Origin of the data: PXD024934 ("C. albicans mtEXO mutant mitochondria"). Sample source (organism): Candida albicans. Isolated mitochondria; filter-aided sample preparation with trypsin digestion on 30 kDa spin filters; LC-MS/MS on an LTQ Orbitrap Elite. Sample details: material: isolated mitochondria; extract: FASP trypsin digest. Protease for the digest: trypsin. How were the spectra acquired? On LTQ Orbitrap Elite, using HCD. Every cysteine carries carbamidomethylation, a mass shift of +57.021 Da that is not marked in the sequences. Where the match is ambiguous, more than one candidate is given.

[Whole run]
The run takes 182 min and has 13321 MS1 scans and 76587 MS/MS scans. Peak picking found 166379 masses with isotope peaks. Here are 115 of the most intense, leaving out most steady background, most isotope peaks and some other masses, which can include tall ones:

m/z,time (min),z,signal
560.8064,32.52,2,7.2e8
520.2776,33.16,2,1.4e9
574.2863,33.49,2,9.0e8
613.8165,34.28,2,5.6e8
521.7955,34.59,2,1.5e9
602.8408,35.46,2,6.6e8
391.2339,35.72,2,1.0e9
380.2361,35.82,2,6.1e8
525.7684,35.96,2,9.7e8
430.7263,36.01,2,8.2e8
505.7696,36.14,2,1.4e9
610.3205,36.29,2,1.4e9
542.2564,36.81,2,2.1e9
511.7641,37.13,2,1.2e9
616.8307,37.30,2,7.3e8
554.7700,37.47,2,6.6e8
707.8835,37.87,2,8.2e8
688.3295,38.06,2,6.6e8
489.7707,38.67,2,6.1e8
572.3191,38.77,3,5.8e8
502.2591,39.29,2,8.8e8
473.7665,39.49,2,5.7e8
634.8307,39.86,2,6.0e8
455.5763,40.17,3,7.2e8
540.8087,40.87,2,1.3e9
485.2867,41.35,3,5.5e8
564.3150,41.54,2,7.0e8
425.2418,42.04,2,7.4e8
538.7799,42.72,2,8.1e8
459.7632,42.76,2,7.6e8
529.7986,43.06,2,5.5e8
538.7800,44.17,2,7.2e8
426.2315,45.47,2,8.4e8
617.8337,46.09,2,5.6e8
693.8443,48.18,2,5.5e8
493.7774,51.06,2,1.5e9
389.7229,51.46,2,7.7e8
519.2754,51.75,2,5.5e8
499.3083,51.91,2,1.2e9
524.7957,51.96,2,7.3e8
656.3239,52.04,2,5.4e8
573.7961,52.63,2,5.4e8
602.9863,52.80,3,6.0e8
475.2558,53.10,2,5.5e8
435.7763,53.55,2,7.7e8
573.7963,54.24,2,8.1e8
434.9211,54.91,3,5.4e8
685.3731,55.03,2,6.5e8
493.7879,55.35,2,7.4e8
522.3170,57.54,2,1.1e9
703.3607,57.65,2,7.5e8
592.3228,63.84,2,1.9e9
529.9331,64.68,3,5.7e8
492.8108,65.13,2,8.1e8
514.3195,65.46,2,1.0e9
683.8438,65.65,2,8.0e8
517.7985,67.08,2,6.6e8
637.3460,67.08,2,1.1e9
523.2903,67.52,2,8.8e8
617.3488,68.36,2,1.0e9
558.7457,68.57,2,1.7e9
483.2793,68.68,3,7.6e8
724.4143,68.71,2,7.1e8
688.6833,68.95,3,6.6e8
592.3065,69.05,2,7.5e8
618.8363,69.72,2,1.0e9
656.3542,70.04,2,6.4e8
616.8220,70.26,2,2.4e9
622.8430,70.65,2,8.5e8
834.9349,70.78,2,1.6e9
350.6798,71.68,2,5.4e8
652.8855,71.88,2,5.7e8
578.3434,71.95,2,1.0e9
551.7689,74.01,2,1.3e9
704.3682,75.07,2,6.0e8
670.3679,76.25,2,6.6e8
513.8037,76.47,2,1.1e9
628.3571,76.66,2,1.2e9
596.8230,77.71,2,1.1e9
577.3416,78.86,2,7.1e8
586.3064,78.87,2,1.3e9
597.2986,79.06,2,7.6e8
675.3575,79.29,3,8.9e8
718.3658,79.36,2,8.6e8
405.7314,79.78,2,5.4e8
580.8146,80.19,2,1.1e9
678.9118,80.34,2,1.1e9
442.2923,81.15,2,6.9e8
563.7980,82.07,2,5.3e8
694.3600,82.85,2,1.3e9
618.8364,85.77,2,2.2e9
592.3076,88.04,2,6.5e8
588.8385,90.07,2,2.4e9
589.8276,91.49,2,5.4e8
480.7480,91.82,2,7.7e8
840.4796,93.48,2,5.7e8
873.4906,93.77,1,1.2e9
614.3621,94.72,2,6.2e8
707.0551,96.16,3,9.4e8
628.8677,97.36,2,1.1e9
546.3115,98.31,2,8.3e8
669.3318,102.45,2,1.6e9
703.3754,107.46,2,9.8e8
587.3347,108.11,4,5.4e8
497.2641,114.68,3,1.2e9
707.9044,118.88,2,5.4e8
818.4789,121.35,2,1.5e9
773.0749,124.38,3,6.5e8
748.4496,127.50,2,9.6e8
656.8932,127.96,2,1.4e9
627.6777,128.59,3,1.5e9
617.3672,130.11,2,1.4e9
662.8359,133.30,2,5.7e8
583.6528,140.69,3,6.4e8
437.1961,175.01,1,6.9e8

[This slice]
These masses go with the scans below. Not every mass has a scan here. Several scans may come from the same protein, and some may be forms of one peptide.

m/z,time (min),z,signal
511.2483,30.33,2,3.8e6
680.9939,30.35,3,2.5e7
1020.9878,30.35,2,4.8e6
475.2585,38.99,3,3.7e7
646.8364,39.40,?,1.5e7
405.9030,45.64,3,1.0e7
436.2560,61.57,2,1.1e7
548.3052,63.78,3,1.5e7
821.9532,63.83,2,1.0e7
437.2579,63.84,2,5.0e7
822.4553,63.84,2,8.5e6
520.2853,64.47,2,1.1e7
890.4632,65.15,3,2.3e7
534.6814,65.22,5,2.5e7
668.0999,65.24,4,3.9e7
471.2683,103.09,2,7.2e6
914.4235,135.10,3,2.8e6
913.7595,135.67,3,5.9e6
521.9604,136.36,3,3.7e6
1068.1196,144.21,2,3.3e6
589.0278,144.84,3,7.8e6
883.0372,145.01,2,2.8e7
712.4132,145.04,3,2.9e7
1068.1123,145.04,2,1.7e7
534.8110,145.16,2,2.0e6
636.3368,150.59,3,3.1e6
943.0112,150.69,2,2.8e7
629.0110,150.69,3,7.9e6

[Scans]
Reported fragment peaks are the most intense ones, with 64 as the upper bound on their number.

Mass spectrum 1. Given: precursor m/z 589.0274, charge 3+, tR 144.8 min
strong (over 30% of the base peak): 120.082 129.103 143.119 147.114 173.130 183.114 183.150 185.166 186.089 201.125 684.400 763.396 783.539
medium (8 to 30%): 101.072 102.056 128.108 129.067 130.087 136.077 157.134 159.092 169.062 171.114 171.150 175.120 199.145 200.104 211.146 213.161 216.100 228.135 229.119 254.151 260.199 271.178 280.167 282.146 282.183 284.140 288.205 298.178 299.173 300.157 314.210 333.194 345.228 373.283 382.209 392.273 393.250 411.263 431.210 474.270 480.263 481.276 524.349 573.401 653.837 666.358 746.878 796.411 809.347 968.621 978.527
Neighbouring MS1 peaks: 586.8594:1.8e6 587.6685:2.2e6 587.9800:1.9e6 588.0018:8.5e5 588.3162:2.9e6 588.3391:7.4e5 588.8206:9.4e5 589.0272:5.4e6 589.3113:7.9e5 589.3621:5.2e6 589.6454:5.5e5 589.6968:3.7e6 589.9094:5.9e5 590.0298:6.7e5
Assigned peaks:
- 783.539: y7
- 201.125: b2
- 173.130: a2
- 183.114: b2-H2O
- 147.114: y1
- 129.103: y1-H2O
- 186.089: AGG internal
- 101.072: imm Q
- 392.273: y7²⁺
- 968.621: y9
- 282.183: b3-H2O
- 666.358: b9-H2O
- 524.349: PLSLL internal
- 298.178: PLS internal
- 573.401: y5
- 130.087: y1-NH3
- 411.263: PLSL internal
- 299.173: IGQ internal
- 260.199: y2
- 228.135: VAG internal
- 373.283: y3
- 200.104: AGA internal
- 314.210: LSL internal
- 481.276: b6-H2O
- 280.167: PLS-H2O internal
Best match: VTVAGAAGGIGQPLSLLLK [0.90]
Source protein: Malate dehydrogenase (MDH1-3, Q5A5S6)

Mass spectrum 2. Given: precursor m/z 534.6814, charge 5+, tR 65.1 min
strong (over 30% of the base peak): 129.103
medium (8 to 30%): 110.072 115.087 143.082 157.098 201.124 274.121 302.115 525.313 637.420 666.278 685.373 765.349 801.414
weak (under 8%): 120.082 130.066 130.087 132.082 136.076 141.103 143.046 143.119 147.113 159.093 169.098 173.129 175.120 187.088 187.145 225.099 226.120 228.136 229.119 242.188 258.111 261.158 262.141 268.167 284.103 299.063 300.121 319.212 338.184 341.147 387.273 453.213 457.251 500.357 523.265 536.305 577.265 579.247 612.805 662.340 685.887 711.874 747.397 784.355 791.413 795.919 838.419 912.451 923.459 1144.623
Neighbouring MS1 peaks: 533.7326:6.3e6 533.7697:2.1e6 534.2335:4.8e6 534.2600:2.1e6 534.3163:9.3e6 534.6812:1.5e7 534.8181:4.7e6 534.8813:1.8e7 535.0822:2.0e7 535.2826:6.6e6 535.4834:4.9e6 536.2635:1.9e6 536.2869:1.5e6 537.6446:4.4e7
Assigned peaks:
- 129.103: a2
- 157.098: b2
- 110.072: imm H
- 801.414: y7
- 115.087: AA-CO internal
- 201.124: LS internal
- 143.082: AA internal
- 147.113: y1
- 662.340: y12²⁺
- 229.119: DL internal
- 262.141: y2
- 612.805: y11²⁺
- 169.098: PA internal
- 226.120: QP internal
- 795.919: y15²⁺
- 130.087: y1-NH3
- 228.136: b3
- 187.088: y3-H2O²⁺
- 711.874: y13²⁺
- 141.103: PA-CO internal
- 173.129: LS-CO internal
- 747.397: y14²⁺
- 258.111: AAD internal
- 268.167: PAV internal
- 225.099: SH internal
- 453.213: DLSH internal
- 338.184: LSH internal
- 912.451: y8-NH3
Best match: GVAADLSHINTPAVVTGHQPANKEDK [0.90]
Source protein: Malate dehydrogenase (MDH1-3, Q5A5S6)

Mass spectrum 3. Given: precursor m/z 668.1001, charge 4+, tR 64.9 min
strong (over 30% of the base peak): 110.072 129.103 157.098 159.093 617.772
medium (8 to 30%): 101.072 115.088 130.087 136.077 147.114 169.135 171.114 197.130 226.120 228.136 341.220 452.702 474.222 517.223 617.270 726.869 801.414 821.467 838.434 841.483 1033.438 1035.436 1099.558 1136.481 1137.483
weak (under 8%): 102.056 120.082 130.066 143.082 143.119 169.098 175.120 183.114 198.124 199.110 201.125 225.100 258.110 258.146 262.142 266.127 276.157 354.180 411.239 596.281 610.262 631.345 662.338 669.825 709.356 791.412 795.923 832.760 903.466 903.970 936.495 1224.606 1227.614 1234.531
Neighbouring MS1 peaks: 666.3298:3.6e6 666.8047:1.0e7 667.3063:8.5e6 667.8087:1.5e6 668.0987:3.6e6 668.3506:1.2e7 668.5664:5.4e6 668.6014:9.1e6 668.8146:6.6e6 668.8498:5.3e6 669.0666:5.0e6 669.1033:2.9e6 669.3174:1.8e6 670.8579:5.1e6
Same neutral mass as scan 2, in a different charge state and at about the same time. Shared peaks include scan 2's b2, b3, y1, y2, y7, y12²⁺ and y15²⁺.
Assigned peaks:
- 129.103: a2
- 157.098: b2
- 110.072: imm H
- 147.114: y1
- 801.414: y7
- 228.136: b3
- 838.434: y24³⁺
- 101.072: imm Q
- 130.087: y1-NH3
- 262.142: y2
- 795.923: y15²⁺
- 258.110: AAD internal
- 903.970: y17²⁺ 13C
- 102.056: imm E
- 662.338: y12²⁺
- 1224.606: y11
- 903.466: y17²⁺
- 411.239: PANK internal
- 258.146: VTG internal
Best match: GVAADLSHINTPAVVTGHQPANKEDK [0.90]
Source protein: Malate dehydrogenase (MDH1-3, Q5A5S6)

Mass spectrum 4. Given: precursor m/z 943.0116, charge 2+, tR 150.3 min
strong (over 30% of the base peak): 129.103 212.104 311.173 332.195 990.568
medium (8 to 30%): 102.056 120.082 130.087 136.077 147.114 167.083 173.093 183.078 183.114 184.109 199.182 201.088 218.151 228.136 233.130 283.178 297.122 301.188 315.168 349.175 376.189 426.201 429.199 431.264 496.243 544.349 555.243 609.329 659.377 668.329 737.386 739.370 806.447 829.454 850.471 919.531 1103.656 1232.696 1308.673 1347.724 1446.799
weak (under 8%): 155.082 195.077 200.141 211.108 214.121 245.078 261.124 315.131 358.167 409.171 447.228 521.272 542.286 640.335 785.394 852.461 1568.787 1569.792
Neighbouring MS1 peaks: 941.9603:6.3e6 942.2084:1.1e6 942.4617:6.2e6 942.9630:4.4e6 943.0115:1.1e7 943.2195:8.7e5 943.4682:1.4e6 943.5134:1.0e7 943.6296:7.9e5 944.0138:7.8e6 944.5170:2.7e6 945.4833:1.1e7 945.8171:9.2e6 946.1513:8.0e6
Assigned peaks:
- 990.568: y9
- 311.173: PNV internal
- 332.195: y3
- 129.103: y1-H2O
- 426.201: PNVD internal
- 919.531: y8
- 1347.724: y12
- 806.447: y7
- 147.114: y1
- 431.264: y4
- 228.136: b2
- 659.377: y6
- 120.082: imm F
- 544.349: y5
- 1103.656: y10
- 829.454: y15²⁺
- 555.243: PNVDE internal
- 668.329: PNVDEL internal
- 218.151: y2
- 1446.799: y13
- 1232.696: y11
- 130.087: y1-NH3
- 315.168: y3-NH3
- 376.189: LFD internal
- 429.199: DELA internal
- 102.056: imm E
- 200.141: a2
- 211.108: b2-NH3
- 447.228: ALFD internal
- 521.272: b5-NH3
Best match: LNPNVDELALFDIVNAK [0.99]
Source protein: Malate dehydrogenase (MDH1-3, Q5A5S6)
Probably mixed in: EANPYSEELLQIFSDK, 2+, precursor 941.96. Ions: b2 201.088, b3 315.131, y3 349.175, y4 496.243, y5 609.329, y6 737.386, y7 850.471, y11 1308.673, y13 1568.787

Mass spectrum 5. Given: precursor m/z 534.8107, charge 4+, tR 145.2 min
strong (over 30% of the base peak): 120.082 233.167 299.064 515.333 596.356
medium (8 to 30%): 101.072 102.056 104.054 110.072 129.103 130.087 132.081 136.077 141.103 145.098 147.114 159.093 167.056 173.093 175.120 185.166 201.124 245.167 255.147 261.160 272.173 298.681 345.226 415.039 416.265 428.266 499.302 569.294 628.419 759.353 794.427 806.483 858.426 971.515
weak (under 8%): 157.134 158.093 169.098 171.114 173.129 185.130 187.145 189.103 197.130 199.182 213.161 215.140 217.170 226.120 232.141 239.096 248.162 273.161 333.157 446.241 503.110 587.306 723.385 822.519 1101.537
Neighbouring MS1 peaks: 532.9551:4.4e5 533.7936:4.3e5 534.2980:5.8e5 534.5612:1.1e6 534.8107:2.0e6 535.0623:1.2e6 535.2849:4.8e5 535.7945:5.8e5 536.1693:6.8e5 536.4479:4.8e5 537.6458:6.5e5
Assigned peaks:
- 596.356: y6
- 298.681: y6²⁺
- 499.302: y5
- 175.120: y1
- 428.266: y4
- 101.072: imm Q
- 173.093: b2
- 272.173: y2
- 255.147: y2-NH3
- 102.056: imm E
- 569.294: b6-H2O
- 145.098: a2
- 587.306: b6
- 226.120: PAG internal
- 822.519: y8
- 158.093: y1-NH3
Best match: TAITEALQGTDLVIIPAGVPR at M+1 [0.90]
Source protein: Malate dehydrogenase (MDH1-3, Q5A5S6)

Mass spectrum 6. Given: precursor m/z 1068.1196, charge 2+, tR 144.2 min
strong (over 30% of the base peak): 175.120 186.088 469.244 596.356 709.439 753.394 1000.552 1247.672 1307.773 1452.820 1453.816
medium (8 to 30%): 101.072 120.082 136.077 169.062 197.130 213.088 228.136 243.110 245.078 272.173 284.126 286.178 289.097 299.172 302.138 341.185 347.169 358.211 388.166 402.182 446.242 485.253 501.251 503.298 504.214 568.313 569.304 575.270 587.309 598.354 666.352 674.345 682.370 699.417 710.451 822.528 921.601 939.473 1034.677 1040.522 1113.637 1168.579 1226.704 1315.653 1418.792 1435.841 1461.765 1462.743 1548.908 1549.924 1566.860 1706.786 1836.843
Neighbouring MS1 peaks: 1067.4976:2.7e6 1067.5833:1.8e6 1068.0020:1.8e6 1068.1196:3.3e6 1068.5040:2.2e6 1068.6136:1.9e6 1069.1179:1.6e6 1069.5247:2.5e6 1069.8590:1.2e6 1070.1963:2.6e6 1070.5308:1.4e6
Assigned peaks:
- 596.356: y6
- 1307.773: y13
- 175.120: y1
- 709.439: y7
- 569.304: b6-H2O
- 1435.841: y14
- 822.528: y8
- 587.309: b6
- 272.173: y2
- 1549.924: y15 13C
- 1548.908: y15
- 682.370: b7-H2O
- 101.072: imm Q
- 302.138: TEA internal
- 1034.677: y10
- 921.601: y9
- 299.172: LQG internal
- 284.126: TEA-H2O internal
- 286.178: b3
- 228.136: AGV internal
- 1418.792: y14-NH3
Best match: TAITEALQGTDLVIIPAGVPR [0.90]
Source protein: Malate dehydrogenase (MDH1-3, Q5A5S6)

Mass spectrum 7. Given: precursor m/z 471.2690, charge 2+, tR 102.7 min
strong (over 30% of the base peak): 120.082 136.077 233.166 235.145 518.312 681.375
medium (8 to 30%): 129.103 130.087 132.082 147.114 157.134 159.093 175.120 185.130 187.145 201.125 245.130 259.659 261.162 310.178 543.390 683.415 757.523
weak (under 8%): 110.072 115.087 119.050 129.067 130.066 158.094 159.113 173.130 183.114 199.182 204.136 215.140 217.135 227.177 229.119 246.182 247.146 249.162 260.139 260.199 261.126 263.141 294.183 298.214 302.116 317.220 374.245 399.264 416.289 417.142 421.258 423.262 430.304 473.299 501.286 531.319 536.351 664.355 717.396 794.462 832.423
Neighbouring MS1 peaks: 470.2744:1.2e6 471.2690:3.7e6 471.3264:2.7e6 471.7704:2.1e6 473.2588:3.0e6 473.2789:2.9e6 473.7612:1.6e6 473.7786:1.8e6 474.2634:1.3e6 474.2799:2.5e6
Assigned peaks:
- 120.082: imm F
- 136.077: imm Y
- 233.166: a2
- 518.312: y4
- 681.375: y5
- 261.162: b2
- 175.120: y1
- 259.659: y4²⁺
- 245.130: PF internal
- 421.258: y3
- 501.286: y4-NH3
- 217.135: PF-CO internal
- 794.462: y6
- 247.146: FV internal
- 261.126: YP internal
- 664.355: y5-NH3
- 158.094: y1-NH3
Best match: FLYPFVR [0.99]
Source protein: Ptr22p (PTR22, Q59ST2)
Probably mixed in: LATILAIVK, 2+, precursor 471.33. Ions: y1 147.114, b2 185.130, y2 246.182, b4 399.264, y4 430.304, y5 543.390, y7 757.523

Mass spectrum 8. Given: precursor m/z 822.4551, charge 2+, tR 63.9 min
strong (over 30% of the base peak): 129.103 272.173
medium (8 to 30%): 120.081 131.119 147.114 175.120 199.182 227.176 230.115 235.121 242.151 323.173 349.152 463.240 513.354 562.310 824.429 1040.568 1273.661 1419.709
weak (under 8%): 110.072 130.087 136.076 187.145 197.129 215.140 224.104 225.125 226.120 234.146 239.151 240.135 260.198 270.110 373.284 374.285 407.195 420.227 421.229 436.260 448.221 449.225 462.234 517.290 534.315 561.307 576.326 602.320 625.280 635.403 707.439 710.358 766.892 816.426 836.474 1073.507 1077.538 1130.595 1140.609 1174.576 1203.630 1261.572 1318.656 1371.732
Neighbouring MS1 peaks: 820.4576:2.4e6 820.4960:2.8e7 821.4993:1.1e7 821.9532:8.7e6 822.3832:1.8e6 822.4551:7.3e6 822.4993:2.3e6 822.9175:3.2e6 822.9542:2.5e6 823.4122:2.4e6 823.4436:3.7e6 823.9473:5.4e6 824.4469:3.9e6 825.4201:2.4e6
Assigned peaks:
- 272.173: y2
- 1273.661: y11
- 242.151: b2
- 175.120: y1
- 120.081: imm F
- 1077.538: y9
- 1371.732: b12
- 816.426: y7
- 225.125: b2-NH3
Best match: LQKPVNFITTNDPR at M+1 [0.90]
Source protein: Phosphatidate cytidylyltransferase, mitochondrial (PTH1, A0A1D8PND1)

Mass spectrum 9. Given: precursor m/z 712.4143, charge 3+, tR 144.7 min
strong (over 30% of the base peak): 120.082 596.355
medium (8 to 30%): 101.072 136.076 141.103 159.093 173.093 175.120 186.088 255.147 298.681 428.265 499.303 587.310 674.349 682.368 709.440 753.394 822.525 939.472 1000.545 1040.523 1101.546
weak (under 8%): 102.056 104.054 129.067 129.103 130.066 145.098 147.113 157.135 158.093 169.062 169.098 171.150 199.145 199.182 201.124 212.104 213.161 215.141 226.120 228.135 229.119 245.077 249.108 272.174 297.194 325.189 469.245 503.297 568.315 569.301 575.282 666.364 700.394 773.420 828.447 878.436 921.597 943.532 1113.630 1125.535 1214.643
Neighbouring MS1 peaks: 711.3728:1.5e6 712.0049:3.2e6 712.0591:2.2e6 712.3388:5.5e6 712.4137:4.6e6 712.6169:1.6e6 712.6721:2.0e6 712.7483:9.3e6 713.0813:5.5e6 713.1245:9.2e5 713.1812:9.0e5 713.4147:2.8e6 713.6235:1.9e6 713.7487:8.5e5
Same neutral mass as scan 6, at another charge and at about the same time. The peaks in common include that scan's b6, y1, y2, y6, y7, y8 and y9.
Assigned peaks:
- 596.355: y6
- 822.525: y8
- 298.681: y6²⁺
- 186.088: QG internal
- 709.440: y7
- 175.120: y1
- 173.093: b2
- 255.147: y2-NH3
- 499.303: y5
- 101.072: imm Q
- 141.103: PA-CO internal
- 428.265: y4
- 587.310: b6
- 1101.546: b11
- 921.597: y9
- 272.174: y2
- 226.120: PAG internal
- 145.098: a2
- 569.301: b6-H2O
- 102.056: imm E
- 129.067: AG internal
- 700.394: b7
- 201.124: DL-CO internal
- 215.141: IT internal
- 828.447: b8
- 213.161: LV internal
- 169.098: PA internal
- 229.119: DL internal
- 325.189: PAGV internal
- 158.093: y1-NH3
- 1214.643: b12
- 228.135: AGV internal
Best match: TAITEALQGTDLVIIPAGVPR [0.99]
Source protein: Malate dehydrogenase (MDH1-3, Q5A5S6)

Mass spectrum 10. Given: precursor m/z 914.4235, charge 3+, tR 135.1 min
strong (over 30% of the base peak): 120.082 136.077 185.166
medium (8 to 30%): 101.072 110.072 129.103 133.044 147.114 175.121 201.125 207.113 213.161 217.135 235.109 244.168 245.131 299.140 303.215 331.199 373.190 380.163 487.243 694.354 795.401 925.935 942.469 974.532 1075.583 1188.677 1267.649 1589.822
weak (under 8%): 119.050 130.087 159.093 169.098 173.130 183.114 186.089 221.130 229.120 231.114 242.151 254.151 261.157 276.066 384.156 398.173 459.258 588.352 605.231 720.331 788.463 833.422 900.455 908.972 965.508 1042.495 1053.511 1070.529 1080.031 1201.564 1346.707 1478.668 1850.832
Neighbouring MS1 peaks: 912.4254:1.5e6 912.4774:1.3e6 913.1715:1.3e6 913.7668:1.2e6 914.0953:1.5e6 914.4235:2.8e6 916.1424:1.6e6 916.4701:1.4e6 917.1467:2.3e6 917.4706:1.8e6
Assigned peaks:
- 136.077: imm Y
- 120.082: imm F
- 694.354: y6
- 129.103: y1-H2O
- 795.401: y7
- 380.163: b3-H2O
- 147.114: y1
- 217.135: PF-CO internal
- 244.168: y2
- 925.935: y15²⁺
- 110.072: imm H
- 101.072: imm Q
- 201.125: LS internal
- 245.131: PF internal
- 373.190: PFQ internal
- 942.469: y8
- 207.113: a2
- 331.199: y3
- 235.109: b2
- 1201.564: y10
- 130.087: y1-NH3
- 1478.668: y12
- 384.156: YYG internal
- 398.173: b3
- 183.114: LS-H2O internal
- 1070.529: y9
- 1053.511: y9-NH3
- 169.098: AP internal
- 173.130: LS-CO internal
Best match: FSYYGLSAPFQNYMQFTPEHSPK at M+2 [0.85]
Source protein: Ptr22p (PTR22, Q59ST2)

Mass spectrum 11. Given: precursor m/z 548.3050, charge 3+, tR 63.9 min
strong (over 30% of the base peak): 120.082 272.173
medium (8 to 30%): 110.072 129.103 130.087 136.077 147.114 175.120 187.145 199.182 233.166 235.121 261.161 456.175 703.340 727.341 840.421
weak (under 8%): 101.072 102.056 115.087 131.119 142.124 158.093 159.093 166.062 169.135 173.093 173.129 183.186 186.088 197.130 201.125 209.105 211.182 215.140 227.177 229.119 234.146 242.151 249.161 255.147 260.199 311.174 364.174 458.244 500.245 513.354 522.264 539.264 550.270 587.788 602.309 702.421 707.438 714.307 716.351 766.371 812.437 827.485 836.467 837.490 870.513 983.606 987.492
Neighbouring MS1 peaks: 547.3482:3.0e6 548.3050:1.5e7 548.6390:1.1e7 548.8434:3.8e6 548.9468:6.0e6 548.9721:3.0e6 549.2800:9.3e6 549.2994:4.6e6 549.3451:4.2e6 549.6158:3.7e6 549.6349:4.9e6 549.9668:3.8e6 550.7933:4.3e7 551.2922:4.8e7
Assigned peaks:
- 272.173: y2
- 120.082: imm F
- 175.120: y1
- 703.340: y6
- 255.147: y2-NH3
- 242.151: b2
- 827.485: b7
- 101.072: imm Q
- 311.174: PVN internal
- 458.244: PVNF internal
- 158.093: y1-NH3
Best match: LQKPVNFITTNDPR [0.85]
Source protein: Phosphatidate cytidylyltransferase, mitochondrial (PTH1, A0A1D8PND1)

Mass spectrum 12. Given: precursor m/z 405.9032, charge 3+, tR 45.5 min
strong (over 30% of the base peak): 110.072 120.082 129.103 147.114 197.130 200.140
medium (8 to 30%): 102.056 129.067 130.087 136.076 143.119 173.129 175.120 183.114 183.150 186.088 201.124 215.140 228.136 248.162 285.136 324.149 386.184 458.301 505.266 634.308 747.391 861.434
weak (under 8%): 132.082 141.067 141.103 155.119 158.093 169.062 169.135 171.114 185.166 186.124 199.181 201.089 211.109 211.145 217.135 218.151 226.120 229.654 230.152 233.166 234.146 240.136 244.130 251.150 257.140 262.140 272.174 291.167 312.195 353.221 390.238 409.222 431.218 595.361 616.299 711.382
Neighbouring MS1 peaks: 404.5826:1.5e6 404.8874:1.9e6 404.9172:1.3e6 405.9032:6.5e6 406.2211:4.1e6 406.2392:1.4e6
Assigned peaks:
- 129.103: y1-H2O
- 110.072: imm H
- 120.082: imm F
- 147.114: y1
- 130.087: y1-NH3
- 285.136: b2
- 248.162: y2
- 458.301: y4
- 386.184: b3
- 257.140: a2
- 229.654: y4²⁺
- 230.152: y2-H2O
- 312.195: PIT internal
Best match: HFTPFKPITK [0.99]
Source protein: Ptr22p (PTR22, Q59ST2)
Probably mixed in: EIINLEDKDK, 3+, precursor 406.22. Ions: y2 262.140, y3 390.238, y4 505.266, y5 634.308, y6 747.391, y7 861.434

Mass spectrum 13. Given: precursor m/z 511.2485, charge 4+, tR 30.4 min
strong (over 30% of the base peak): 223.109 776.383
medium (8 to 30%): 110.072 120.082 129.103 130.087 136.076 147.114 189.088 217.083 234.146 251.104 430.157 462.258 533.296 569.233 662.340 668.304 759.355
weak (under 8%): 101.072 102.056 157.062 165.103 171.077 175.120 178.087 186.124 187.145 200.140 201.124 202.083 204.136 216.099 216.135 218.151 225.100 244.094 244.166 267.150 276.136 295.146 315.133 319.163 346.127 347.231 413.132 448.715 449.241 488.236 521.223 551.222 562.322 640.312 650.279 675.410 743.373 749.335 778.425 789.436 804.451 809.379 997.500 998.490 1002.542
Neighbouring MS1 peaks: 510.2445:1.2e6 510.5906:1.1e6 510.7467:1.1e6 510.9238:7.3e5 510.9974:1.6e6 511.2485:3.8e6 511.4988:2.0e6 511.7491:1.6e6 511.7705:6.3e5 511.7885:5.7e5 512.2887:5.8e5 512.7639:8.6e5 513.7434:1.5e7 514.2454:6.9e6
Assigned peaks:
- 129.103: y1-H2O
- 147.114: y1
- 569.233: b5
- 110.072: imm H
- 668.304: b6
- 130.087: y1-NH3
- 462.258: y4
- 225.100: b2
- 743.373: y7
- 102.056: imm E
- 101.072: imm Q
- 551.222: b5-H2O
- 640.312: a6
Best match: HSQTDVINSSTQGSHSVEK at M+1 [0.90]
Source protein: Ptr22p (PTR22, Q59ST2)

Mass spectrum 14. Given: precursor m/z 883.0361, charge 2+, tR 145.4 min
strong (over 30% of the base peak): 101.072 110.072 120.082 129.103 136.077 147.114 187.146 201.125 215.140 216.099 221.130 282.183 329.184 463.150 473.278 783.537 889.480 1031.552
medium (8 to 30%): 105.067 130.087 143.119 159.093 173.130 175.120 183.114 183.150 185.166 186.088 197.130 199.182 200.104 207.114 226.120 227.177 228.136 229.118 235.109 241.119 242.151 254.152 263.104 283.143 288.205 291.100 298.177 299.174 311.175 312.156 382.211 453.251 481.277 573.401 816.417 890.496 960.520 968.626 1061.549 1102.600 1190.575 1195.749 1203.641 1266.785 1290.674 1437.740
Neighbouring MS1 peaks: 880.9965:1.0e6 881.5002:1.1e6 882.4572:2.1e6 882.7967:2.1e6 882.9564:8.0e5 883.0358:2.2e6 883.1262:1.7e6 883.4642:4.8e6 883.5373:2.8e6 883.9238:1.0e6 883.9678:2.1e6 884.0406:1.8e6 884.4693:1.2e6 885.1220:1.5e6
Same neutral mass as scan 1, in a different charge state. Shared peaks include scan 1's b2, y1, y5, y7 and y9.
Assigned peaks:
- 129.103: y1-H2O
- 201.125: b2
- 783.537: y7
- 147.114: y1
- 282.183: b3-H2O
- 101.072: imm Q
- 968.626: y9
- 1195.749: y12
- 173.130: a2
- 1266.785: y13
- 183.114: b2-H2O
- 130.087: y1-NH3
- 481.277: b6-H2O
- 573.401: y5
Best match: VTVAGAAGGIGQPLSLLLK [0.90]
Source protein: Malate dehydrogenase (MDH1-3, Q5A5S6)

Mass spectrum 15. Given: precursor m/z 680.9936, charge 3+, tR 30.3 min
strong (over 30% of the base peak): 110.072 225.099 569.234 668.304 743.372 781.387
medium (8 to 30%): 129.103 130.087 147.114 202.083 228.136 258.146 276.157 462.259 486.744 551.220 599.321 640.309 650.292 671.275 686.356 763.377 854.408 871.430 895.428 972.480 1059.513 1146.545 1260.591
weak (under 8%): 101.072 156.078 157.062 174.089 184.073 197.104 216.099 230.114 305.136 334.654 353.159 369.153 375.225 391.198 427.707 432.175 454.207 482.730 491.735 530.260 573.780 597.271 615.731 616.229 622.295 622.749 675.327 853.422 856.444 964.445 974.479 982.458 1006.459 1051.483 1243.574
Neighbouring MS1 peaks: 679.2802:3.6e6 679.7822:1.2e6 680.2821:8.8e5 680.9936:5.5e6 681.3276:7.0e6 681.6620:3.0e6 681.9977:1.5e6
Assigned peaks:
- 668.304: b6
- 110.072: imm H
- 569.234: b5
- 781.387: b7
- 743.372: y7
- 225.099: b2
- 972.480: y9
- 854.408: y8-NH3
- 1260.591: y12
- 147.114: y1
- 1146.545: y11
- 1059.513: y10
- 650.292: b6-H2O
- 462.259: y4
- 130.087: y1-NH3
- 129.103: y1-H2O
- 871.430: y8
- 258.146: y2-H2O
- 276.157: y2
- 895.428: b8
- 228.136: IN internal
- 640.309: a6
- 599.321: y5
- 202.083: NS internal
- 486.744: y9²⁺
- 686.356: y6
- 551.220: b5-H2O
- 763.377: b7-H2O
- 101.072: imm Q
- 491.735: b9²⁺
- 184.073: NS-H2O internal
- 353.159: b3
- 482.730: b9-H2O²⁺
- 391.198: b7²⁺
- 427.707: y8-NH3²⁺
- 216.099: SQ internal
- 982.458: b9
- 197.104: a2
- 964.445: b9-H2O
- 230.114: QT internal
- 174.089: NS-CO internal
- 853.422: y8-H2O
- 454.207: b4
- 432.175: SQTD internal
- 375.225: y3
- 334.654: b6²⁺
- 1051.483: b10-H2O
- 530.260: y10²⁺
- 573.780: y11²⁺
- 369.153: GSHS internal
Best match: HSQTDVINSSTQGSHSVEK [0.99]
Source protein: Ptr22p (PTR22, Q59ST2)

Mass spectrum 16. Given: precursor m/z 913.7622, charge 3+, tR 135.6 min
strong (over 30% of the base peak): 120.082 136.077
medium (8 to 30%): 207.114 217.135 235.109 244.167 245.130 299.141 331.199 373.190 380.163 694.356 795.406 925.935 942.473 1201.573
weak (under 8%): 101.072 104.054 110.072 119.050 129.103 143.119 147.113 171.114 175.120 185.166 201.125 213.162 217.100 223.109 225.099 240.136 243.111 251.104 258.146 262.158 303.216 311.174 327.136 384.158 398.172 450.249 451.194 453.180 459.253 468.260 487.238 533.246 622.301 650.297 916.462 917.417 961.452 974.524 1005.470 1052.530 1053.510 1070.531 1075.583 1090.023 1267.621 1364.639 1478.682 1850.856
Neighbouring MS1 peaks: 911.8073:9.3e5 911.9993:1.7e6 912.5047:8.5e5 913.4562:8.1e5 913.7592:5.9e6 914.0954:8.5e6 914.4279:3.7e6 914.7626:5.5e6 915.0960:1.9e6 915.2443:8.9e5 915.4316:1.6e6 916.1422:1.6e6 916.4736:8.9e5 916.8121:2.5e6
Assigned peaks:
- 136.077: imm Y
- 120.082: imm F
- 694.356: y6
- 380.163: b3-H2O
- 925.935: y15²⁺
- 299.141: YY-CO internal
- 795.406: y7
- 373.190: PFQ internal
- 217.135: PF-CO internal
- 1201.573: y10
- 244.167: y2
- 207.114: a2
- 235.109: b2
- 942.473: y8
- 331.199: y3
- 245.130: PF internal
- 1070.531: y9
- 468.260: y4
- 1478.682: y12
- 110.072: imm H
- 129.103: y1-H2O
- 147.113: y1
- 1364.639: y11
- 101.072: imm Q
- 650.297: PFQNY internal
- 961.452: y16²⁺
- 1850.856: y15
- 217.100: b2-H2O
- 398.172: b3
- 451.194: PEHS internal
- 384.158: YYG internal
- 327.136: YY internal
- 917.417: y15-NH3²⁺
- 1053.510: y9-NH3
- 258.146: GLS internal
- 240.136: GLS-H2O internal
- 225.099: HS internal
- 201.125: LS internal
- 171.114: GL internal
- 251.104: SY internal
- 223.109: SY-CO internal
- 1052.530: y9-H2O
- 143.119: GL-CO internal
- 243.111: QN internal
- 104.054: imm M
- 450.249: y4-H2O
- 1090.023: y19²⁺
Best match: FSYYGLSAPFQNYMQFTPEHSPK [0.99]
Source protein: Ptr22p (PTR22, Q59ST2)

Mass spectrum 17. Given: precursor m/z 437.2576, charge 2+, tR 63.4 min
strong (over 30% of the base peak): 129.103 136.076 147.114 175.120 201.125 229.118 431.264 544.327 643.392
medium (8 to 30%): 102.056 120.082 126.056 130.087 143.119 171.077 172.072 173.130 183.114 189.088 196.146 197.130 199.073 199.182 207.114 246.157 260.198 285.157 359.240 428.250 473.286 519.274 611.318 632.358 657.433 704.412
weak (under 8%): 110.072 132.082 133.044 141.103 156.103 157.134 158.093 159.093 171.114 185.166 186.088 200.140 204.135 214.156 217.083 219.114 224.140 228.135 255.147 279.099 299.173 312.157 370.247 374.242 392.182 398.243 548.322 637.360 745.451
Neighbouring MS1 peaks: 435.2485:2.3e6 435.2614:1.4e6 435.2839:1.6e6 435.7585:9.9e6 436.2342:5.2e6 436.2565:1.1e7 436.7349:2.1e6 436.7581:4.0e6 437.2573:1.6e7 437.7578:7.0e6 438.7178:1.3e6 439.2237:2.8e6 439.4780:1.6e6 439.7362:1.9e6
Assigned peaks:
- 201.125: a2
- 544.327: y5
- 643.392: y6
- 175.120: y1
- 229.118: b2
- 285.157: VAN internal
- 473.286: y4
- 359.240: y3
- 246.157: y2
- 158.093: y1-NH3
- 398.243: LVAN internal
- 299.173: ANI internal
Best match: DLVANIAR at M+2 [0.98]
Source protein: Malate dehydrogenase (MDH1-3, Q5A5S6)

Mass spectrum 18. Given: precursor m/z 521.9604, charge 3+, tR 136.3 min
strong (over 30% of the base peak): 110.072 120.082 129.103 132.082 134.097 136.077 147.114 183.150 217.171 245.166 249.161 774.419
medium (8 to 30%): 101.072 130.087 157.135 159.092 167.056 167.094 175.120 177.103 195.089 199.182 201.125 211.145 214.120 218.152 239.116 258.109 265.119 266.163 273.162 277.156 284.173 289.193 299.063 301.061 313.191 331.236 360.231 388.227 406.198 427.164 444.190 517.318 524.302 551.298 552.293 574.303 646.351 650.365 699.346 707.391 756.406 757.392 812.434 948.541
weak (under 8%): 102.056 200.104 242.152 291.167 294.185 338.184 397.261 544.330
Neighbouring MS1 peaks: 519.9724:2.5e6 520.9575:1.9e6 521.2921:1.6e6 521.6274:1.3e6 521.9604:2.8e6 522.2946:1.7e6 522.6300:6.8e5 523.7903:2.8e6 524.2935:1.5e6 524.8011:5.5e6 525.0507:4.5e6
Assigned peaks:
- 136.077: imm Y
- 120.082: imm F
- 110.072: imm H
- 147.114: y1
- 129.103: y1-H2O
- 249.161: a2
- 130.087: y1-NH3
- 284.173: y2
- 101.072: imm Q
- 266.163: y2-H2O
- 277.156: b2
- 707.391: y5
- 948.541: y7
- 406.198: b3
- 102.056: imm E
- 397.261: y3
- 544.330: y4
Best match: LYEPILQYFIHK [0.99]
Source protein: Phosphatidate cytidylyltransferase, mitochondrial (PTH1, A0A1D8PND1)
Probably mixed in: THVNVVVIGHVDSGK, 3+, precursor 520.96. Ions: b2 239.116, y3 291.167, b3 338.184, b5 551.298, b6 650.365, y7 699.346, y8 812.434

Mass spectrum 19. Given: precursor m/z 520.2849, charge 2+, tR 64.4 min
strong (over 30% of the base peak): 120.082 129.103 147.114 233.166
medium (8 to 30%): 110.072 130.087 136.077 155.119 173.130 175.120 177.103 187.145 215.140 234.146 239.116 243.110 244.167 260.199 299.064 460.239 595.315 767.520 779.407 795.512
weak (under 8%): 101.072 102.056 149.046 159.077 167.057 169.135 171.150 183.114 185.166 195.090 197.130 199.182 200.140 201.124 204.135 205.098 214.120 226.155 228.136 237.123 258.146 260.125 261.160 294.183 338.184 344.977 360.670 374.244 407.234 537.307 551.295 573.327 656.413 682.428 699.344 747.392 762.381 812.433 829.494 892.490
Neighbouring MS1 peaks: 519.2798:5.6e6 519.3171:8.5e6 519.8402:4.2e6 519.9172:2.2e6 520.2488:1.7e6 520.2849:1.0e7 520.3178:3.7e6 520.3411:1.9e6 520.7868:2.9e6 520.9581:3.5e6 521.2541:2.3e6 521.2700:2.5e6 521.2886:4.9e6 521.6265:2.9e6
Assigned peaks:
- 120.082: imm F
- 129.103: y1-H2O
- 147.114: y1
- 233.166: a2
- 130.087: y1-NH3
- 136.077: imm Y
- 779.407: y6
- 260.199: y2
- 261.160: b2
- 537.307: y4
- 101.072: imm Q
- 374.244: y3
- 762.381: y6-NH3
- 892.490: y7
Best match: FLNQYNLK [0.99]
Source protein: Phosphatidate cytidylyltransferase, mitochondrial (PTH1, A0A1D8PND1)

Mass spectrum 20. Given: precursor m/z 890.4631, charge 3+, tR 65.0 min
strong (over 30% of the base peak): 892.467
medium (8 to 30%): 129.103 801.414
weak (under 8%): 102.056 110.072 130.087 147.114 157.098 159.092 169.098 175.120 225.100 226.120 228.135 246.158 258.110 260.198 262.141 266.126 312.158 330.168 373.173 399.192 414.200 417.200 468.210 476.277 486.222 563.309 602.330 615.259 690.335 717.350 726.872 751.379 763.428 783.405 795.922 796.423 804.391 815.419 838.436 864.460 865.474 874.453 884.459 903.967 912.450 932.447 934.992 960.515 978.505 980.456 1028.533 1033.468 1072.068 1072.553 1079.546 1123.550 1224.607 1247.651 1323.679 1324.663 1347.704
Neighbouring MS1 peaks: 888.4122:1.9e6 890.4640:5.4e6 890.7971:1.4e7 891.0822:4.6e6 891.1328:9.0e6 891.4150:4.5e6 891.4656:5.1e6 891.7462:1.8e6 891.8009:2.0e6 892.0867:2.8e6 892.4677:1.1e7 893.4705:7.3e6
The same neutral mass as scan 2, in a different charge state and at about the same time. The peaks in common include that scan's b2, b3, y1, y2, y7 and y15²⁺.
Assigned peaks:
- 801.414: y7
- 129.103: a2
- 110.072: imm H
- 228.135: b3
- 147.114: y1
- 262.141: y2
- 157.098: b2
- 1079.546: b11
- 1224.607: y11
- 864.460: b9
- 751.379: b8
- 912.450: y8-NH3
- 1247.651: b13
- 1123.550: y10
- 1028.533: y19²⁺
- 1323.679: y12
- 796.423: y15²⁺ 13C
- 130.087: y1-NH3
- 934.992: b19²⁺
- 884.459: parent-H2O³⁺
- 373.173: y3-H2O
- 258.110: AAD internal
- 414.200: b5
- 783.405: y7-H2O
- 838.436: y24³⁺
- 102.056: imm E
- 795.922: y15²⁺
- 978.505: b10
- 1072.068: y20²⁺
Best match: GVAADLSHINTPAVVTGHQPANKEDK [0.99]
Source protein: Malate dehydrogenase (MDH1-3, Q5A5S6)

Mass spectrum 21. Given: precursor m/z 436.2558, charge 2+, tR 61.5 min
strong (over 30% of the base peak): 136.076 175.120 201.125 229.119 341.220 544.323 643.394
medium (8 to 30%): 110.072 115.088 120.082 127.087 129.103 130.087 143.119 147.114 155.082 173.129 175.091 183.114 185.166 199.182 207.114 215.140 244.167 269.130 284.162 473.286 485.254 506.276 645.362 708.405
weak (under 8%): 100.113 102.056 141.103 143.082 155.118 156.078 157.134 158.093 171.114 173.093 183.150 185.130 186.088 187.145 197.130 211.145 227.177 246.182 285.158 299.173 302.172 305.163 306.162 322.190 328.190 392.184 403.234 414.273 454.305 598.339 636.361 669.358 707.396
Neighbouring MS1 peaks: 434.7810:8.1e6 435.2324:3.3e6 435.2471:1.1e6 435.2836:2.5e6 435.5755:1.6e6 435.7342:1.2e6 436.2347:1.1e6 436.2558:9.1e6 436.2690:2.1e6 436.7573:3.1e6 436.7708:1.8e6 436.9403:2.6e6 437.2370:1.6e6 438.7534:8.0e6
Assigned peaks:
- 201.125: a2
- 544.323: y5
- 643.394: y6
- 175.120: y1
- 229.119: b2
- 473.286: y4
- 285.158: VAN internal
- 158.093: y1-NH3
- 299.173: ANI internal
- 328.190: b3
Best match: DLVANIAR [0.98]
Source protein: Malate dehydrogenase (MDH1-3, Q5A5S6)

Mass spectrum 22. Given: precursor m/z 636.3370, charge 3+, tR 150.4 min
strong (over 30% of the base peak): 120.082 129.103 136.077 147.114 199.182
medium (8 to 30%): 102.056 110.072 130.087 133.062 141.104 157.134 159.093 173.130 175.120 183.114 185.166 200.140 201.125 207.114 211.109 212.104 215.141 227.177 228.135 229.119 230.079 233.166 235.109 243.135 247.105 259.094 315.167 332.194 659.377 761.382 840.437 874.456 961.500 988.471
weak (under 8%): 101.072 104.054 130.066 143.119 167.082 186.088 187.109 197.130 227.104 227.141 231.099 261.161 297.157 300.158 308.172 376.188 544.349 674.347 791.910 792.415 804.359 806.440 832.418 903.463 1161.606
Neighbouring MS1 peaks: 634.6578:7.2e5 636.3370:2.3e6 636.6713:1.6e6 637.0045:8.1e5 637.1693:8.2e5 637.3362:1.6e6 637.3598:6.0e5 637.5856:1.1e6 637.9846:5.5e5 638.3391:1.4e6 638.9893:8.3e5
Against scan 4, the neutral mass is about 21.98 Da heavier. Recurring here: that scan's b2, y1, y3, y5, y6 and y7. Moved by the same mass, divided by the ion's charge: that scan's y15²⁺ to 840.437.
Assigned peaks:
- 120.082: imm F
- 129.103: y1-H2O
- 147.114: y1
- 201.125: y2-NH3
- 228.135: b2
- 130.087: y1-NH3
- 102.056: imm E
- 840.437: y15²⁺
- 211.109: b2-NH3
- 200.140: a2
- 659.377: y6
- 315.167: y3-NH3
- 332.194: y3
- 988.471: b9
- 792.415: y14²⁺ 13C
- 806.440: y7
- 791.910: y14²⁺
- 544.349: y5
- 376.188: LFD internal
- 804.359: b7
Best match: LNPNVDELALFDIVNAK with a sodium ion in place of a proton (+21.982 Da); the site is not settled [0.90]
Source protein: Malate dehydrogenase (MDH1-3, Q5A5S6)

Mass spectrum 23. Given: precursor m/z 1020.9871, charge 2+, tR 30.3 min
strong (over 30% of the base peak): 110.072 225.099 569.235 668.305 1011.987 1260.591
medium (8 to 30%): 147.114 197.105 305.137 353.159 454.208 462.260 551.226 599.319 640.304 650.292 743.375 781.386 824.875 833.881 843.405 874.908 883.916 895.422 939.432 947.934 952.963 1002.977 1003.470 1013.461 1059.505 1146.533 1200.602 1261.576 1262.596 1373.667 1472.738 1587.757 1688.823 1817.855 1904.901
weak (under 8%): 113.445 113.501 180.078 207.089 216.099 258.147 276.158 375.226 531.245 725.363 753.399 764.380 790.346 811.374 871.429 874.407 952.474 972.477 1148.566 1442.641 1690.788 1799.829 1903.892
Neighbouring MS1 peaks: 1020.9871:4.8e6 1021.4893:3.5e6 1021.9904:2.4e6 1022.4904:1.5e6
Same neutral mass as scan 15, at another charge and at about the same time. The peaks in common include that scan's y4, y5, y7, y8, y9, y10, y11 and y12.
Assigned peaks:
- 110.072: imm H
- 225.099: b2
- 1011.987: parent-H2O²⁺
- 569.235: b5
- 1260.591: y12
- 668.305: b6
- 1373.667: y13
- 781.386: b7
- 947.934: b18²⁺
- 462.260: y4
- 1146.533: y11
- 353.159: b3
- 1472.738: y14
- 1688.823: y16
- 599.319: y5
- 895.422: b8
- 833.881: b16²⁺
- 640.304: a6
- 454.208: b4
- 1059.505: y10
- 939.432: b18-NH3²⁺
- 743.375: y7
- 197.105: a2
- 874.908: b17-NH3²⁺
- 650.292: b6-H2O
- 824.875: b16-H2O²⁺
- 551.226: b5-H2O
- 1904.901: y18 13C
- 1587.757: y15
- 147.114: y1
- 972.477: y9
- 871.429: y8
- 1442.641: b14
- 276.158: y2
- 725.363: y7-H2O
- 874.407: b17-H2O²⁺
- 258.147: y2-H2O
- 216.099: SQ internal
- 375.226: y3
- 207.089: b2-H2O
- 952.474: y18²⁺
- 1903.892: y18
- 1799.829: y17-NH3
- 790.346: b15²⁺
Best match: HSQTDVINSSTQGSHSVEK [0.99]
Source protein: Ptr22p (PTR22, Q59ST2)

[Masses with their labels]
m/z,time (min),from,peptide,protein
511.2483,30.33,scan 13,HSQTDVINSSTQGSHSVEK at M+1,PTR22
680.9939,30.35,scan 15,HSQTDVINSSTQGSHSVEK,PTR22
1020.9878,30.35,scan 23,HSQTDVINSSTQGSHSVEK,PTR22
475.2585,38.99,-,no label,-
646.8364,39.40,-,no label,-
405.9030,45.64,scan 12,HFTPFKPITK,PTR22
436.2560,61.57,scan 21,DLVANIAR,MDH1-3
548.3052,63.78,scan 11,LQKPVNFITTNDPR,PTH1
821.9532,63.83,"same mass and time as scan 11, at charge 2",LQKPVNFITTNDPR,PTH1
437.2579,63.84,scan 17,DLVANIAR at M+2,MDH1-3
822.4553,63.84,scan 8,LQKPVNFITTNDPR at M+1,PTH1
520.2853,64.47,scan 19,FLNQYNLK,PTH1
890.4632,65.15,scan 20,GVAADLSHINTPAVVTGHQPANKEDK,MDH1-3
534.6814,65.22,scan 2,GVAADLSHINTPAVVTGHQPANKEDK,MDH1-3
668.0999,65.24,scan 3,GVAADLSHINTPAVVTGHQPANKEDK,MDH1-3
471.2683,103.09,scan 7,FLYPFVR,PTR22
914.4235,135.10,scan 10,FSYYGLSAPFQNYMQFTPEHSPK at M+2,PTR22
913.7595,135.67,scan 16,FSYYGLSAPFQNYMQFTPEHSPK,PTR22
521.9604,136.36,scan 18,LYEPILQYFIHK,PTH1
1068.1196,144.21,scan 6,TAITEALQGTDLVIIPAGVPR,MDH1-3
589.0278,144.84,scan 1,VTVAGAAGGIGQPLSLLLK,MDH1-3
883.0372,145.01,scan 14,VTVAGAAGGIGQPLSLLLK,MDH1-3
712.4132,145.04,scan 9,TAITEALQGTDLVIIPAGVPR,MDH1-3
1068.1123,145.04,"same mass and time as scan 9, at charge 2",TAITEALQGTDLVIIPAGVPR,MDH1-3
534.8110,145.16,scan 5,TAITEALQGTDLVIIPAGVPR at M+1,MDH1-3
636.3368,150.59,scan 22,"LNPNVDELALFDIVNAK and a sodium ion in place of a proton (+21.982 Da), position not fixed by the fragments",MDH1-3
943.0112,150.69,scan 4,LNPNVDELALFDIVNAK,MDH1-3
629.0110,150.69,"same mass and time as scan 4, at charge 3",LNPNVDELALFDIVNAK,MDH1-3

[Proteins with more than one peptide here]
- Scans 1, 2, 3, 4, 5, 6, 9, 14, 17, 20, 21 and 22: 5 peptides of Malate dehydrogenase (MDH1-3, Q5A5S6). These scans cover residues 4-86 and 105-112 of its 342 residues.
- Scans 7, 10, 12, 13, 15, 16 and 23: 4 peptides of Ptr22p (PTR22, Q59ST2). These scans cover residues 7-25, 81-103 and 393-409 of its 576 residues.
- Scans 8, 11, 18 and 19: 3 peptides of Phosphatidate cytidylyltransferase, mitochondrial (PTH1, A0A1D8PND1). These scans cover residues 265-278, 281-288 and 353-364 of its 469 residues.